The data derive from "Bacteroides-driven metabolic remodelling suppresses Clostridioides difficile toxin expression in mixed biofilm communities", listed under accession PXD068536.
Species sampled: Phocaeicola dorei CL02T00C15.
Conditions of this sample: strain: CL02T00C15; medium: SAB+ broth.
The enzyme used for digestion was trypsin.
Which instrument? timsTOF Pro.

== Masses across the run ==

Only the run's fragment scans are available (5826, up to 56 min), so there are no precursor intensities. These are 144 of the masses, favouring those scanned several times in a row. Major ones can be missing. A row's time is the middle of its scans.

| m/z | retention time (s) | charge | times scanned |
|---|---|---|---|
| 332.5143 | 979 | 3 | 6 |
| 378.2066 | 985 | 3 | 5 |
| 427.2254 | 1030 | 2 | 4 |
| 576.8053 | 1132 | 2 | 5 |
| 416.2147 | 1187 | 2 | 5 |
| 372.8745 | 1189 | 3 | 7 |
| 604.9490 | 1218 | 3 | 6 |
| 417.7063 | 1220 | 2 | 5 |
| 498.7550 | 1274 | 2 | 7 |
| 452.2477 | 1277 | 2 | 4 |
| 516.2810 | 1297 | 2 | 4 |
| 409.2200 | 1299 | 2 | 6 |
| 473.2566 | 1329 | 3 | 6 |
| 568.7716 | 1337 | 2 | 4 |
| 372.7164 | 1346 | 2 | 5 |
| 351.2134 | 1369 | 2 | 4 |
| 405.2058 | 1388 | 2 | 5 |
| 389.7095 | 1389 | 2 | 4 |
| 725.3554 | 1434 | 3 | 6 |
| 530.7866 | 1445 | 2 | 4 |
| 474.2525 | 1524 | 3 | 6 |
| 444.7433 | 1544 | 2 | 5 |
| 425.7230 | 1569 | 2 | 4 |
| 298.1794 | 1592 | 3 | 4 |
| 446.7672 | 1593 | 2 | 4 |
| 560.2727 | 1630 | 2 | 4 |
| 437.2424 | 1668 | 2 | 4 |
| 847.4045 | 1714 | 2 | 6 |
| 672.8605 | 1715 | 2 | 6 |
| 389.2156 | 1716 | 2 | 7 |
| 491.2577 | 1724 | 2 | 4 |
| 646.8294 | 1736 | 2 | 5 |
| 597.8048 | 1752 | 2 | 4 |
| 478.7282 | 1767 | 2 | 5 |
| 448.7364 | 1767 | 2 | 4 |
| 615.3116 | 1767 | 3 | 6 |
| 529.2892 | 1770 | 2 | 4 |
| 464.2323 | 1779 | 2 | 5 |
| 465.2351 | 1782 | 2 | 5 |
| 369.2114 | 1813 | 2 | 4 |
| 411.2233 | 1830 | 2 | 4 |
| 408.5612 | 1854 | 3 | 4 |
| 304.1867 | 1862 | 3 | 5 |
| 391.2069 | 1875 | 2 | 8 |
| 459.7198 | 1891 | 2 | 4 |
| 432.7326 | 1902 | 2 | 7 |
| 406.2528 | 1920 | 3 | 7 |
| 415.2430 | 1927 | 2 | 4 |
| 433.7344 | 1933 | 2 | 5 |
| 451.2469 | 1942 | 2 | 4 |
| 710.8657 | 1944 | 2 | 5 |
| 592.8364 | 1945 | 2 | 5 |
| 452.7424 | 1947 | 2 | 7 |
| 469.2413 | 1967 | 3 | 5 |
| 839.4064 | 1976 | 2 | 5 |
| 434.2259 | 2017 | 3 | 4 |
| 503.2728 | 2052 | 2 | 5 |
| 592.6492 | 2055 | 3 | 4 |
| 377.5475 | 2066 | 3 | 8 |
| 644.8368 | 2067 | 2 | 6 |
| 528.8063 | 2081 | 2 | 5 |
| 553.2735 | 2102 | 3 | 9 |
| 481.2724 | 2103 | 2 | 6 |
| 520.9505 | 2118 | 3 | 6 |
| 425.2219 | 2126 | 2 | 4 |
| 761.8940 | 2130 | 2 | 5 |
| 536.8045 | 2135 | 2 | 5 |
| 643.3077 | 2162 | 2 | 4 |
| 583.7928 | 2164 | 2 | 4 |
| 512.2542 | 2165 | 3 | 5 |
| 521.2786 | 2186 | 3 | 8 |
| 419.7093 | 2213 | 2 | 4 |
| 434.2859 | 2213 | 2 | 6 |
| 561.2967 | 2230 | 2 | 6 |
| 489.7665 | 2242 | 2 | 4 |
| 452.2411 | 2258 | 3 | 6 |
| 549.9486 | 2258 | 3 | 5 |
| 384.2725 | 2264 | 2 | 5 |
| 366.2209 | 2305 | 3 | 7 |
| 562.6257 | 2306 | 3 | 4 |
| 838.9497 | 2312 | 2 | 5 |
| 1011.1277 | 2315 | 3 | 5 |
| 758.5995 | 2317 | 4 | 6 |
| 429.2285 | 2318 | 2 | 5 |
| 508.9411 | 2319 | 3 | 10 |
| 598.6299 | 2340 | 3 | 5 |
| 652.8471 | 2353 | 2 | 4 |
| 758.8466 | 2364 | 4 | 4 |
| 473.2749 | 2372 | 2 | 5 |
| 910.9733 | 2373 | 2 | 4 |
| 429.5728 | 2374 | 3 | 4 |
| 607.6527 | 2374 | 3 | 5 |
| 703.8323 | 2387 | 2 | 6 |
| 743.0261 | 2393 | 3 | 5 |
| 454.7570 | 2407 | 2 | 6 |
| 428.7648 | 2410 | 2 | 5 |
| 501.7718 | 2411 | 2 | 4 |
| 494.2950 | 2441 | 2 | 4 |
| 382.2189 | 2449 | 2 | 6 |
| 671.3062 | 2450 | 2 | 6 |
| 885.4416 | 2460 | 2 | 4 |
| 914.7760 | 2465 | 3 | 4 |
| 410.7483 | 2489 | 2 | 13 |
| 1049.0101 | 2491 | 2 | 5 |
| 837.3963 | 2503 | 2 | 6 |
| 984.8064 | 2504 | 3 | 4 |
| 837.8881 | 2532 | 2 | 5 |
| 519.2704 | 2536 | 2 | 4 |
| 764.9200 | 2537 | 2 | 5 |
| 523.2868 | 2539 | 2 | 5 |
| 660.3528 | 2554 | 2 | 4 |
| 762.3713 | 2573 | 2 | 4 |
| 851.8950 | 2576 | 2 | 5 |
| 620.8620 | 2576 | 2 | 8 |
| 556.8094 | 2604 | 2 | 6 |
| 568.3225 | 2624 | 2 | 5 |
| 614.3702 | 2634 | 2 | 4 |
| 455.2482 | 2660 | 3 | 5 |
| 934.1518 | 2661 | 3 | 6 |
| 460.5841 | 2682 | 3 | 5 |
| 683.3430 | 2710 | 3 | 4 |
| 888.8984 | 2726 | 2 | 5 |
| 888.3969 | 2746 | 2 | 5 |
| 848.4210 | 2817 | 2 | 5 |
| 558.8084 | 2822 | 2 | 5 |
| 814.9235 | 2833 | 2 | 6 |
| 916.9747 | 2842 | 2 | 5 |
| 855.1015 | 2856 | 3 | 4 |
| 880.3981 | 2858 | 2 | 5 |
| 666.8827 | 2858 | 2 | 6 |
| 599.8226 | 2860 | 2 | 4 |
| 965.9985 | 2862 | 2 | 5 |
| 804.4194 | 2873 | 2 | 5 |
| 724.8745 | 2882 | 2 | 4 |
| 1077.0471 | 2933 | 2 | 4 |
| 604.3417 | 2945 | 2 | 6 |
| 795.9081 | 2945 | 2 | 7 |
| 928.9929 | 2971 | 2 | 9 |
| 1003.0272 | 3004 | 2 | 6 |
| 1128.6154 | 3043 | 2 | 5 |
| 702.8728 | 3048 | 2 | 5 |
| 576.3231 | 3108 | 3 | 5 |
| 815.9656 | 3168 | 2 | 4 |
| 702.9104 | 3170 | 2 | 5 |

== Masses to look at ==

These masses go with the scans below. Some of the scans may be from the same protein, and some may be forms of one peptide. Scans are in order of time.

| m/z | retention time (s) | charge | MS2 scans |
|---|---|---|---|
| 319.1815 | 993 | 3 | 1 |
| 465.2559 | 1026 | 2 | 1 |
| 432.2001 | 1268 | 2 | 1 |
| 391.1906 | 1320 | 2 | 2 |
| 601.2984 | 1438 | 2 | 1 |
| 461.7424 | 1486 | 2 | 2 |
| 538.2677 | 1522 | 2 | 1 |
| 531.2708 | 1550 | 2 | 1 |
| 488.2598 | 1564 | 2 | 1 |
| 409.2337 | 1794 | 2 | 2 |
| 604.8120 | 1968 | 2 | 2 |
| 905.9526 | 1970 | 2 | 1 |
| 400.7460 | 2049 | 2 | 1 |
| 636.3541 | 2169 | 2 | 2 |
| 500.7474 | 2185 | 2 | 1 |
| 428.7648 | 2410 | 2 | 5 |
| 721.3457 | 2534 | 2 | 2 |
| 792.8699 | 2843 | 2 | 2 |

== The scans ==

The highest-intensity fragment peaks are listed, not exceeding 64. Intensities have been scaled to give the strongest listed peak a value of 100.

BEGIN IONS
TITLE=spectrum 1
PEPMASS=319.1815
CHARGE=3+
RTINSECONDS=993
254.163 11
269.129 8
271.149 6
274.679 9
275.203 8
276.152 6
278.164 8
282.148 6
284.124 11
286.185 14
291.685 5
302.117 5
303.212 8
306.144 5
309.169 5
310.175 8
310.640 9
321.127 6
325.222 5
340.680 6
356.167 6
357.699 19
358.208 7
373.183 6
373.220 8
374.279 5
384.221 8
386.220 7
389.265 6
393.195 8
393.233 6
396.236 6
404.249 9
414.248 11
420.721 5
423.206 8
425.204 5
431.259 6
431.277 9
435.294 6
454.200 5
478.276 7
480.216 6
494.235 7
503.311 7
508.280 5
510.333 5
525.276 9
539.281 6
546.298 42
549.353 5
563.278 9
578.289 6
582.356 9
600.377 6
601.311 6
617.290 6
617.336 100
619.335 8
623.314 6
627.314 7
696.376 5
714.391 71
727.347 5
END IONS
First choice: IGAPADQKR, 99%
Source protein: Large ribosomal subunit protein uL30 (rpmD, A0A076J0B2)
Peak identities: 303.212 -> y2 | 431.277 -> y3 | 546.298 -> y4 | 617.336 -> y5 | 309.169 -> y5(2+) | 714.391 -> y6 | 357.699 -> y6(2+) | 525.276 -> b6 | 286.185 -> y2-NH3 | 414.248 -> y3-NH3 | 696.376 -> y6-H2O | 284.124 -> internal PAD

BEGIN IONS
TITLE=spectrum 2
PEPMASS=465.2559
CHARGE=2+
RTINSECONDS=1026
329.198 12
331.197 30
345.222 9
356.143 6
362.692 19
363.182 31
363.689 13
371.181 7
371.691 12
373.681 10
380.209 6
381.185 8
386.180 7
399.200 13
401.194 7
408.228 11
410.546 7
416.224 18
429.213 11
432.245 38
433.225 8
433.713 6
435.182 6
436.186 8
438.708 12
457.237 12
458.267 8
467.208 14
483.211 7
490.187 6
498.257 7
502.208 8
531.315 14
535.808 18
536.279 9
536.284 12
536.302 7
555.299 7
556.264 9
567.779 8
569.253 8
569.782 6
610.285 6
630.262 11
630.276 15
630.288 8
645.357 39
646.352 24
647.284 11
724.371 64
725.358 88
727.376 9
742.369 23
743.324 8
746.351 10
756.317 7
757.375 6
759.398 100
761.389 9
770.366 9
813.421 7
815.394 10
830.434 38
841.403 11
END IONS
First choice: VANNVTPSK, 99%
Source protein: DUF4468 domain-containing protein (DWW04_18385, A0A0K2HJ84)
Peak identities: 331.197 -> y3 | 432.245 -> y4 | 531.315 -> y5 | 645.357 -> y6 | 759.398 -> y7 | 380.209 -> y7(2+) | 830.434 -> y8 | 399.200 -> b4 | 742.369 -> y7-NH3 | 371.691 -> y7-NH3(2+) | 813.421 -> y8-NH3 | 381.185 -> b4-H2O

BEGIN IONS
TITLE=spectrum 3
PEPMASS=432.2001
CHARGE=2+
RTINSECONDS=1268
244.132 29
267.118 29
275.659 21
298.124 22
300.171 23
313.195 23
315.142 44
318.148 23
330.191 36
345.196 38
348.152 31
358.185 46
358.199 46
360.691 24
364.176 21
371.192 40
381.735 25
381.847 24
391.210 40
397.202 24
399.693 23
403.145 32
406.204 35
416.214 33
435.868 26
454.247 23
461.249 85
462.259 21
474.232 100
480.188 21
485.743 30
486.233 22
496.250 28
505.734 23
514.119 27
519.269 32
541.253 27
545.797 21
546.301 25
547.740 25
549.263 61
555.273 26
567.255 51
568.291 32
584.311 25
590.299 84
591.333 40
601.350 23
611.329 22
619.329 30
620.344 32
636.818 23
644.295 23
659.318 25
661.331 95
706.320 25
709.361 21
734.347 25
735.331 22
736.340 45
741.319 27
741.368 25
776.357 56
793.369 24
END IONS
First choice: SDAEWQK, 95%
Source protein: Family 10 glycosylhydrolase (KSU80_00630, A0AB35C2Q8)
Peak identities: 461.249 -> y3 | 590.299 -> y4 | 661.331 -> y5 | 776.357 -> y6 | 403.145 -> b4 | 644.295 -> y5-NH3

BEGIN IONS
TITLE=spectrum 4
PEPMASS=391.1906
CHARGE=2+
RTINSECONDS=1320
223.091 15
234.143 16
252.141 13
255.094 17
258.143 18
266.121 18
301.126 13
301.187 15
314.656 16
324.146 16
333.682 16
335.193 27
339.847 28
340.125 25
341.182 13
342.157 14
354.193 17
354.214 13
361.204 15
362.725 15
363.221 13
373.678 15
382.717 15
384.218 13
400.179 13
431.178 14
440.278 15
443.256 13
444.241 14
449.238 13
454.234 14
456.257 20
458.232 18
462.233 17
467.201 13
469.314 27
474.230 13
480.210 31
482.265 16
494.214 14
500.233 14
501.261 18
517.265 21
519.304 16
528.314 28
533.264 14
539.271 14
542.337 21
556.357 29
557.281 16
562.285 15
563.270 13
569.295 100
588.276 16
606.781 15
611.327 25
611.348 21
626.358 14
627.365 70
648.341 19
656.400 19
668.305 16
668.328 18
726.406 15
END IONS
First choice: DPSFTSK, 98%
Source protein: RagB/SusD family nutrient uptake outer membrane protein (F2Z07_07120, A0A6L3J5M7)
Peak identities: 234.143 -> y2 | 335.193 -> y3 | 482.265 -> y4 | 569.295 -> y5 | 333.682 -> y6(2+) | 648.341 -> y6-H2O

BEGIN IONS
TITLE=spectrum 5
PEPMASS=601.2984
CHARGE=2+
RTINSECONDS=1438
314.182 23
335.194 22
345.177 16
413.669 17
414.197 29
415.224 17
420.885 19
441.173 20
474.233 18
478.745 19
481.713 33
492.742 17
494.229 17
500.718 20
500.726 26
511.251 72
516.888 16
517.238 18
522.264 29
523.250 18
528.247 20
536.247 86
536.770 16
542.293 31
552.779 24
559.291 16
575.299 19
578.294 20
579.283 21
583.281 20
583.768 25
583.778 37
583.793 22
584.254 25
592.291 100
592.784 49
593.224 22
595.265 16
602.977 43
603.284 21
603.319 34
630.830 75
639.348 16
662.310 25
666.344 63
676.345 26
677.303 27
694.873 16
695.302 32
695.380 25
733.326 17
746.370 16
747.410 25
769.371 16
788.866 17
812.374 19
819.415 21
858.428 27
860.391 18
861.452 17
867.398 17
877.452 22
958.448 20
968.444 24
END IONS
First choice: TYRDPSFTSK, 90%
Source protein: RagB/SusD family nutrient uptake outer membrane protein (F2Z07_07120, A0A6L3J5M7)
Peak identities: 335.194 -> y3 | 666.344 -> y6 | 536.247 -> b4 | 867.398 -> b7 | 968.444 -> b8 | 528.247 -> b9(2+) | 592.291 -> prec-H2O(2+) | 592.784 -> prec-NH3(2+)

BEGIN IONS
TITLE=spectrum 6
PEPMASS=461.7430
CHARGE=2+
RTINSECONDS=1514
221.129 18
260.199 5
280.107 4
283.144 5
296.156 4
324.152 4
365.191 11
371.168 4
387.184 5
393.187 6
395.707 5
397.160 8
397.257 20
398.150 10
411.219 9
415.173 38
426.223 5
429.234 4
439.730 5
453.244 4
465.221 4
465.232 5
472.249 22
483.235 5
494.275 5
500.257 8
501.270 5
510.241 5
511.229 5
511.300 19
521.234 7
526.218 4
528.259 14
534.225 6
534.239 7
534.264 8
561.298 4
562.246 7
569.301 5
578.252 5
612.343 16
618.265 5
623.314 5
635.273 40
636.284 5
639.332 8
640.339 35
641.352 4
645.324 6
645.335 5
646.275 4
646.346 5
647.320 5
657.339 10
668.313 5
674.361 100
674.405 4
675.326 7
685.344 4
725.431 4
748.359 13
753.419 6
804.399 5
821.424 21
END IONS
First choice: TFYNHLK, 99%
Source protein: RagB/SusD family nutrient uptake outer membrane protein (F2Z07_07120, A0A6L3J5M7)
Peak identities: 260.199 -> y2 | 397.257 -> y3 | 511.300 -> y4 | 674.361 -> y5 | 821.424 -> y6 | 411.219 -> y6(2+) | 494.275 -> y4-NH3 | 657.339 -> y5-NH3 | 804.399 -> y6-NH3 | 221.129 -> a2 | 365.191 -> internal NHL | 415.173 -> internal YNH | 528.259 -> internal YNHL

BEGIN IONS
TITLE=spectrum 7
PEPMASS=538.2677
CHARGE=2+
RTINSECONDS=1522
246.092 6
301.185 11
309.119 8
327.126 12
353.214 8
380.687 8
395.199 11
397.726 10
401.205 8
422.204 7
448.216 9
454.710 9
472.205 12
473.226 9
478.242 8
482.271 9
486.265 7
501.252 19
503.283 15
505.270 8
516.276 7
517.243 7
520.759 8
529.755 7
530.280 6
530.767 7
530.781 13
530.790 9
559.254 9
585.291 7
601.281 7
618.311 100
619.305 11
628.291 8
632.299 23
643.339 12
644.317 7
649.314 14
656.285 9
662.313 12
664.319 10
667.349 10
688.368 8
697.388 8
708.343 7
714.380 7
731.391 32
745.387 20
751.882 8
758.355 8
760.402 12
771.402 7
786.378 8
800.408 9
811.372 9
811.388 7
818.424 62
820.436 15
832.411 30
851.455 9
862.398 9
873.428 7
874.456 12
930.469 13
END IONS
First choice: EQSIDDQIK, 99%
Source protein: DUF4468 domain-containing protein (DWW04_18385, A0A0K2HJ84)
Peak identities: 503.283 -> y4 | 618.311 -> y5 | 731.391 -> y6 | 818.424 -> y7 | 486.265 -> y4-NH3 | 601.281 -> y5-NH3 | 714.380 -> y6-NH3 | 800.408 -> y7-H2O | 401.205 -> y7-NH3(2+) | 327.126 -> b3-H2O | 529.755 -> prec-NH3(2+) | 472.205 -> internal IDDQ

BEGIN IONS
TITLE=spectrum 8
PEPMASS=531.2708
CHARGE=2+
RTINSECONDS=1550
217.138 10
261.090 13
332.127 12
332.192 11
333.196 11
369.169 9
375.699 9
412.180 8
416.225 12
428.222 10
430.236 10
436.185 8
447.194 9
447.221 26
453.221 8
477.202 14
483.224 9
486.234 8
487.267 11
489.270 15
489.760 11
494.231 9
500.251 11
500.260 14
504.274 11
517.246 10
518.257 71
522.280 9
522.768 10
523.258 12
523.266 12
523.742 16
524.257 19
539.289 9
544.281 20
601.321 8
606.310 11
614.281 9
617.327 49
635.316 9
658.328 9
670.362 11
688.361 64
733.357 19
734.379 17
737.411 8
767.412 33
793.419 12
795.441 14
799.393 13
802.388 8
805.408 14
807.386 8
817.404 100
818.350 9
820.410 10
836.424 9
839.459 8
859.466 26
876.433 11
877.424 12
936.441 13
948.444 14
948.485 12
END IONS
First choice: LMEAVADQGK, 99%
Source protein: 2,3-bisphosphoglycerate-dependent phosphoglycerate mutase (gpmA, A0AA37NHI8)
Peak identities: 332.192 -> y3 | 447.221 -> y4 | 518.257 -> y5 | 617.327 -> y6 | 688.361 -> y7 | 817.404 -> y8 | 948.444 -> y9 | 544.281 -> b5 | 500.251 -> y5-H2O | 799.393 -> y8-H2O | 217.138 -> a2 | 332.127 -> internal MEA

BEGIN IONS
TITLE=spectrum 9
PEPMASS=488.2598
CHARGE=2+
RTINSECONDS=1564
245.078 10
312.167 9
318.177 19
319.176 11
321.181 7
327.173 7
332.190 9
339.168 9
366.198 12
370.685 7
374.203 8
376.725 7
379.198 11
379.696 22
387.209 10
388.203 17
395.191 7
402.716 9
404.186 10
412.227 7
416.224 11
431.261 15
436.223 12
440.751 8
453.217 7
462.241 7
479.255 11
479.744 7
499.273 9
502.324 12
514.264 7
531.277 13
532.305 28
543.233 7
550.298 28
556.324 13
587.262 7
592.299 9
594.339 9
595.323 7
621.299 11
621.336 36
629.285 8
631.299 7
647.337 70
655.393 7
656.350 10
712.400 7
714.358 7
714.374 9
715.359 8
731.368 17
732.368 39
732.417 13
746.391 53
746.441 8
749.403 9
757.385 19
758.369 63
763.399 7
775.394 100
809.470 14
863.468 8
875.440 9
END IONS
First choice: SIQDTLGNK, 99%
Source protein: DUF4468 domain-containing protein (DWW04_18385, A0A0K2HJ84)
Peak identities: 318.177 -> y3 | 431.261 -> y4 | 532.305 -> y5 | 647.337 -> y6 | 775.394 -> y7 | 388.203 -> y7(2+) | 715.359 -> b7 | 757.385 -> y7-H2O | 758.369 -> y7-NH3 | 379.198 -> y7-H2O(2+) | 479.255 -> prec-H2O(2+) | 479.744 -> prec-NH3(2+)

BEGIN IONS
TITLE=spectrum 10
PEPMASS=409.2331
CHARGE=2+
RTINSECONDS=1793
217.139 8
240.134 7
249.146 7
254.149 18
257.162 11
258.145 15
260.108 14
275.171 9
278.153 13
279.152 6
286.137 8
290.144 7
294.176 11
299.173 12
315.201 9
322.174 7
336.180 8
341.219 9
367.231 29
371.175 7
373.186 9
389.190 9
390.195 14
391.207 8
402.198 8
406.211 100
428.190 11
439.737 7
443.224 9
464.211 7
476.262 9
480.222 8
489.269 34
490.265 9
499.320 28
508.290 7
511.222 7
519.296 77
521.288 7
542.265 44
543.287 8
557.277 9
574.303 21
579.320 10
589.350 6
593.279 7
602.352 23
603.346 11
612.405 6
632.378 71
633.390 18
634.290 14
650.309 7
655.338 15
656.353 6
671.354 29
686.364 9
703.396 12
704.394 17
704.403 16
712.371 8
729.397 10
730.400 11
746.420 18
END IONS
First choice: ANLLMQK, 99%
Source protein: RagB/SusD family nutrient uptake outer membrane protein (F2Z07_07120, A0A6L3J5M7)
Peak identities: 275.171 -> y2 | 406.211 -> y3 | 519.296 -> y4 | 632.378 -> y5 | 746.420 -> y6 | 299.173 -> b3 | 671.354 -> b6 | 257.162 -> y2-H2O | 258.145 -> y2-NH3 | 389.190 -> y3-NH3 | 729.397 -> y6-NH3 | 341.219 -> internal NLL

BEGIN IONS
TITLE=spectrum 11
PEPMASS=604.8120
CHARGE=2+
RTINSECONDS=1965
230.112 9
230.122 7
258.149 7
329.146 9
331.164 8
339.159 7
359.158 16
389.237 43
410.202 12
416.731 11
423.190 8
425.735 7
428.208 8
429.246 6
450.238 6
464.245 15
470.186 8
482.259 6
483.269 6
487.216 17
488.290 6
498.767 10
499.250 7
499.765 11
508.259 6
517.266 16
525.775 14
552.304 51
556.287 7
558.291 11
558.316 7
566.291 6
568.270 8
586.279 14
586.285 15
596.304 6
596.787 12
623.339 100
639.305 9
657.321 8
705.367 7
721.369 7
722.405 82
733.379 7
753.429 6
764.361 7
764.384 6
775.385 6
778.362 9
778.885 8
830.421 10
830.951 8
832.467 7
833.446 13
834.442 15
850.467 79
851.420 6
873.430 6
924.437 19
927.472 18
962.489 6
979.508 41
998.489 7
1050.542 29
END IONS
First choice: SAAEQVAYLEK, 99%
Source protein: Enolase (eno, A0A5C6KHF9)
Peak identities: 389.237 -> y3 | 552.304 -> y4 | 623.339 -> y5 | 722.405 -> y6 | 850.467 -> y7 | 425.735 -> y7(2+) | 979.508 -> y8 | 1050.542 -> y9 | 525.775 -> y9(2+) | 230.112 -> b3 | 359.158 -> b4 | 487.216 -> b5 | 586.285 -> b6 | 657.321 -> b7 | 258.149 -> y2-H2O | 832.467 -> y7-H2O | 833.446 -> y7-NH3 | 416.731 -> y7-H2O(2+) | 962.489 -> y8-NH3 | 517.266 -> y9-NH3(2+) | 470.186 -> b5-NH3 | 568.270 -> b6-H2O | 639.305 -> b7-H2O | 558.291 -> a6 | 596.304 -> prec-NH3(2+) | 329.146 -> internal AEQ

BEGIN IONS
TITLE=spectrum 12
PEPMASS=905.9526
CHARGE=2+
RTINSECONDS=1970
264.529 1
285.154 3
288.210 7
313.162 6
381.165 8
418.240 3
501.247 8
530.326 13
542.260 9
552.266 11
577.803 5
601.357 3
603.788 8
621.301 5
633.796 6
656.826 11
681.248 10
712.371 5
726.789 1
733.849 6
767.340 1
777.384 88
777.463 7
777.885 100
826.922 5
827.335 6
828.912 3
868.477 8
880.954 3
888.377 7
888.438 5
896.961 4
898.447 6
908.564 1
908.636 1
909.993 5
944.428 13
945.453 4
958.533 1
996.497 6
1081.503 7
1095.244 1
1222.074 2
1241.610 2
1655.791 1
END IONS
First choice: ASVPSGASTGEHEALELR, 99%
Source protein: Enolase (eno, A0A5C6KHF9)
Peak identities: 530.326 -> y4 | 601.357 -> y5 | 996.497 -> y8 | 577.803 -> y10(2+) | 1241.610 -> y11 | 621.301 -> y11(2+) | 656.826 -> y12(2+) | 777.384 -> y15(2+) | 826.922 -> y16(2+) | 944.428 -> b11 | 1081.503 -> b12 | 896.961 -> prec-H2O(2+) | 777.885 -> y15(2+) M+1

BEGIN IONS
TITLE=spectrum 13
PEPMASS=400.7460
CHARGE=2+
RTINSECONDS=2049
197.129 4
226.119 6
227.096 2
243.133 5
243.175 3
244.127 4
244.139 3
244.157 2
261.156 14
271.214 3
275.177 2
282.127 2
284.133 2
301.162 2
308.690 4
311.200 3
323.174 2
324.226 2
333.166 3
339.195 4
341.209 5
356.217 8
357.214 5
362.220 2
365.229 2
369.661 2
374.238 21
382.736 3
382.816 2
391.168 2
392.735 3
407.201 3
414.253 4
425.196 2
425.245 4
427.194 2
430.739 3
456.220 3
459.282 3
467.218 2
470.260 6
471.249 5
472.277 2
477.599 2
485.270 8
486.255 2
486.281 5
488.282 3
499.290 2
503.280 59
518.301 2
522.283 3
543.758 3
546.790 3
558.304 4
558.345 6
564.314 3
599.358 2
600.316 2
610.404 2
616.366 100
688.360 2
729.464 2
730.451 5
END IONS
First choice: ALIELNK, 90%
Source protein: Glucosamine-6-phosphate deaminase (nagB, A0A5C6KSB9)
Peak identities: 261.156 -> y2 | 374.238 -> y3 | 503.280 -> y4 | 616.366 -> y5 | 308.690 -> y5(2+) | 729.464 -> y6 | 365.229 -> y6(2+) | 244.127 -> y2-NH3 | 357.214 -> y3-NH3 | 485.270 -> y4-H2O | 486.255 -> y4-NH3 | 356.217 -> y6-H2O(2+) | 243.133 -> internal IE | 470.260 -> internal IELN

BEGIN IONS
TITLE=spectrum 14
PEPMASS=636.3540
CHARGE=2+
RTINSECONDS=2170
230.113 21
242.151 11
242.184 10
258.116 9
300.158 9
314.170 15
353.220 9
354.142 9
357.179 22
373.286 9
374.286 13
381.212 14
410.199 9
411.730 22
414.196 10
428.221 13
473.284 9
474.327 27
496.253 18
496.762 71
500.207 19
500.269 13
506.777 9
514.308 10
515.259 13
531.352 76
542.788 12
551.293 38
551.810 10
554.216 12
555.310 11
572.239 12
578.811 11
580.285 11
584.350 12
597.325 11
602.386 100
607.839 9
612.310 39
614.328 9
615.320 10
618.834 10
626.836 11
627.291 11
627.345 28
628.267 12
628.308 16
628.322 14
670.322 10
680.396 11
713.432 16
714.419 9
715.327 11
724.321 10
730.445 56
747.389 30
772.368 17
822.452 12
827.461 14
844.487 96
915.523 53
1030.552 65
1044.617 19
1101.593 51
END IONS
First choice: GIADANQAGTLLK, 99%
Source protein: 2,3-bisphosphoglycerate-dependent phosphoglycerate mutase (gpmA, A0AA37NHI8)
Peak identities: 373.286 -> y3 | 474.327 -> y4 | 531.352 -> y5 | 602.386 -> y6 | 730.445 -> y7 | 844.487 -> y8 | 915.523 -> y9 | 1030.552 -> y10 | 1101.593 -> y11 | 551.293 -> y11(2+) | 607.839 -> y12(2+) | 242.151 -> b3 | 357.179 -> b4 | 428.221 -> b5 | 670.322 -> b7 | 713.432 -> y7-NH3 | 827.461 -> y8-NH3 | 506.777 -> y10-H2O(2+) | 542.788 -> y11-NH3(2+) | 410.199 -> b5-H2O | 724.321 -> b8-NH3 | 627.345 -> prec-H2O(2+) | 230.113 -> internal AGT | 300.158 -> internal IAD

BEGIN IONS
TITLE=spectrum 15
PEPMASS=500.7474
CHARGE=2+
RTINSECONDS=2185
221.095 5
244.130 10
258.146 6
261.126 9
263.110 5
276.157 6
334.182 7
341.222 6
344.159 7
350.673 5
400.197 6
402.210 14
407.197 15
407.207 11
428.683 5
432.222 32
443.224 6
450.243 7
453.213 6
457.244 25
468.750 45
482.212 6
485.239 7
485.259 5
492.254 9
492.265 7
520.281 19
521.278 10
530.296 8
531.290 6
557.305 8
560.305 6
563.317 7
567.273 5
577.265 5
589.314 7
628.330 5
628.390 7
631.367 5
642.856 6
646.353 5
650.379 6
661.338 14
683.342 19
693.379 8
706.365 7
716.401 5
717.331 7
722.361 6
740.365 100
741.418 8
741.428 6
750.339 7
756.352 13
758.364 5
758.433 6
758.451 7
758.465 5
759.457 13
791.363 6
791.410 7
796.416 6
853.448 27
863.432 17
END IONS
First choice: M(ox)LGYLMEK, 99%
Source protein: Phosphoglycerate kinase (pgk, A0A076J553)
Peak identities: 276.157 -> y2 | 407.197 -> y3 | 520.281 -> y4 | 683.342 -> y5 | 740.365 -> y6 | 853.448 -> y7 | 261.126 -> b2 | 258.146 -> y2-H2O | 722.361 -> y6-H2O | 530.296 -> b5-CH4SO | 661.338 -> b6-CH4SO | 468.750 -> prec-CH4SO(2+)

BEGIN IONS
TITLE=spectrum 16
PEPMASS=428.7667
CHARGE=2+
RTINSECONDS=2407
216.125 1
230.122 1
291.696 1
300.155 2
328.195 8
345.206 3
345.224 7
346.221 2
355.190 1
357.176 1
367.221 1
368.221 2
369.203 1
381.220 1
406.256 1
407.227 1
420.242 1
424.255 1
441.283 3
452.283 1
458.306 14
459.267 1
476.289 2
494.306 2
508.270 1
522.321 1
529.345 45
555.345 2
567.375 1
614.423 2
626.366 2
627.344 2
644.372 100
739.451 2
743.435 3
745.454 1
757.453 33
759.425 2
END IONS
First choice: VLDALGLR, 99%
Source protein: Large ribosomal subunit protein uL30 (rpmD, A0A076J0B2)
Peak identities: 345.224 -> y3 | 458.306 -> y4 | 529.345 -> y5 | 644.372 -> y6 | 757.453 -> y7 | 328.195 -> y3-NH3 | 441.283 -> y4-NH3 | 626.366 -> y6-H2O | 627.344 -> y6-NH3 | 739.451 -> y7-H2O | 300.155 -> internal LDA | 357.176 -> internal DALG

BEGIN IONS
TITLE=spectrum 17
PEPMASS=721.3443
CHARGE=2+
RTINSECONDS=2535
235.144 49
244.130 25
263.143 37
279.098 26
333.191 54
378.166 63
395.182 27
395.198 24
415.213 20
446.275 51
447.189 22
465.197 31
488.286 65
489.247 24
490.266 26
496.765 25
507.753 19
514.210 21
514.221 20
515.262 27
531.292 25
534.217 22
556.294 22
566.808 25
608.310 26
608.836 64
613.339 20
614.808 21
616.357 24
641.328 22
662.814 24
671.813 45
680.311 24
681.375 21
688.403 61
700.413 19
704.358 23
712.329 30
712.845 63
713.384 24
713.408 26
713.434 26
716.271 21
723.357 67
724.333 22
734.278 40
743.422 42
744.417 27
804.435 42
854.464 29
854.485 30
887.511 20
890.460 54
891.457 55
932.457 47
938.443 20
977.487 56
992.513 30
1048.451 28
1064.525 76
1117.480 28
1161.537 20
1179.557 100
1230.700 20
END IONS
First choice: VYDSSSDELIWK, 99%
Source protein: RagB/SusD family nutrient uptake outer membrane protein (F2Z07_07120, A0A6L3J5M7)
Peak identities: 333.191 -> y2 | 446.275 -> y3 | 688.403 -> y5 | 890.460 -> y7 | 977.487 -> y8 | 489.247 -> y8(2+) | 1064.525 -> y9 | 1179.557 -> y10 | 671.813 -> y11(2+) | 263.143 -> b2 | 378.166 -> b3 | 465.197 -> b4 | 1161.537 -> y10-H2O | 662.814 -> y11-H2O(2+) | 447.189 -> b4-H2O | 534.217 -> b5-H2O | 235.144 -> a2 | 279.098 -> internal YD | 891.457 -> y7 M+1

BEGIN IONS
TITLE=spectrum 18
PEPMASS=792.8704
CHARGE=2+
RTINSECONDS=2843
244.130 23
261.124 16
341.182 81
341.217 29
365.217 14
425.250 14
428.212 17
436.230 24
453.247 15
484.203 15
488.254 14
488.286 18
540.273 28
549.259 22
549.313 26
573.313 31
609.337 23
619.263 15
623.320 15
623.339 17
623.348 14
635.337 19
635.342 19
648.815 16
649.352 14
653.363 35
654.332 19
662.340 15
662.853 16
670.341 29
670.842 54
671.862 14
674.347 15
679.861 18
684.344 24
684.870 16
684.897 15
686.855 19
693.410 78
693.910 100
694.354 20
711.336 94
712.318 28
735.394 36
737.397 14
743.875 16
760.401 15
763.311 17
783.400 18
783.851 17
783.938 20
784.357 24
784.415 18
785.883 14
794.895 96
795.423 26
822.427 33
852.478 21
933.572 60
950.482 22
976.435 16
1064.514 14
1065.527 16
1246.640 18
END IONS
First choice: YPMENQSWINFR, 99%
Source protein: Family 10 glycosylhydrolase (KSU80_00630, A0AB35C2Q8)
Peak identities: 436.230 -> y3 | 549.313 -> y4 | 735.394 -> y5 | 822.427 -> y6 | 950.482 -> y7 | 1064.514 -> y8 | 711.336 -> y11(2+) | 261.124 -> b2 | 763.311 -> b6 | 783.851 -> prec-H2O(2+) | 784.357 -> prec-NH3(2+) | 1065.527 -> y8 M+1

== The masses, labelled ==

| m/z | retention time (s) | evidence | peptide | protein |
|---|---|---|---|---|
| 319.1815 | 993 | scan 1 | IGAPADQKR | rpmD |
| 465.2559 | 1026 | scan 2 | VANNVTPSK | DUF4468 domain-containing protein (A0A0K2HJ84) |
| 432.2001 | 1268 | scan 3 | SDAEWQK | Family 10 glycosylhydrolase (A0AB35C2Q8) |
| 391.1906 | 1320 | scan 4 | DPSFTSK | RagB/SusD family nutrient uptake outer membrane protein (A0A6L3J5M7) |
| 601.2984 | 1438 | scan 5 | TYRDPSFTSK | RagB/SusD family nutrient uptake outer membrane protein (A0A6L3J5M7) |
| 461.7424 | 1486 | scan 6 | TFYNHLK | RagB/SusD family nutrient uptake outer membrane protein (A0A6L3J5M7) |
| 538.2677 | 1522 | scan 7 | EQSIDDQIK | DUF4468 domain-containing protein (A0A0K2HJ84) |
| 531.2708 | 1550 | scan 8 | LMEAVADQGK | gpmA |
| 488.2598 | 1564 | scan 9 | SIQDTLGNK | DUF4468 domain-containing protein (A0A0K2HJ84) |
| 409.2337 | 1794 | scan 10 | ANLLMQK | RagB/SusD family nutrient uptake outer membrane protein (A0A6L3J5M7) |
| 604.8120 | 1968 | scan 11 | SAAEQVAYLEK | eno |
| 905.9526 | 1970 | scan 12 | ASVPSGASTGEHEALELR | eno |
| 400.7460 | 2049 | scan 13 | ALIELNK | nagB |
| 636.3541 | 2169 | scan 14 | GIADANQAGTLLK | gpmA |
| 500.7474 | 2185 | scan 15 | M(ox)LGYLMEK | pgk |
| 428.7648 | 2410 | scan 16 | VLDALGLR | rpmD |
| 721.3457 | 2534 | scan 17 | VYDSSSDELIWK | RagB/SusD family nutrient uptake outer membrane protein (A0A6L3J5M7) |
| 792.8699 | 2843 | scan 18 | YPMENQSWINFR | Family 10 glycosylhydrolase (A0AB35C2Q8) |

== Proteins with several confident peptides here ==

- Scans 1 and 16: 2 peptides of Large ribosomal subunit protein uL30 (rpmD, A0A076J0B2). These scans cover residues 13-29 of its 58 residues.
- Scans 2, 7 and 9: 3 peptides of DUF4468 domain-containing protein (DWW04_18385, A0A0K2HJ84). These scans cover residues 180-188 and 240-257 of its 365 residues.
- Scans 3 and 18: 2 peptides of Family 10 glycosylhydrolase (KSU80_00630, A0AB35C2Q8). These scans cover residues 368-374 and 532-543 of its 679 residues.
- Scans 4, 5, 6, 10 and 17: 5 peptides of RagB/SusD family nutrient uptake outer membrane protein (F2Z07_07120, A0A6L3J5M7). These scans cover residues 111-129, 244-250 and 432-441 of its 528 residues.
- Scans 8 and 14: 2 peptides of 2,3-bisphosphoglycerate-dependent phosphoglycerate mutase (gpmA, A0AA37NHI8). These scans cover residues 43-55 and 248-257 of its 264 residues.
- Scans 11 and 12: 2 peptides of Enolase (eno, A0A5C6KHF9). These scans cover residues 34-51 and 267-277 of its 431 residues.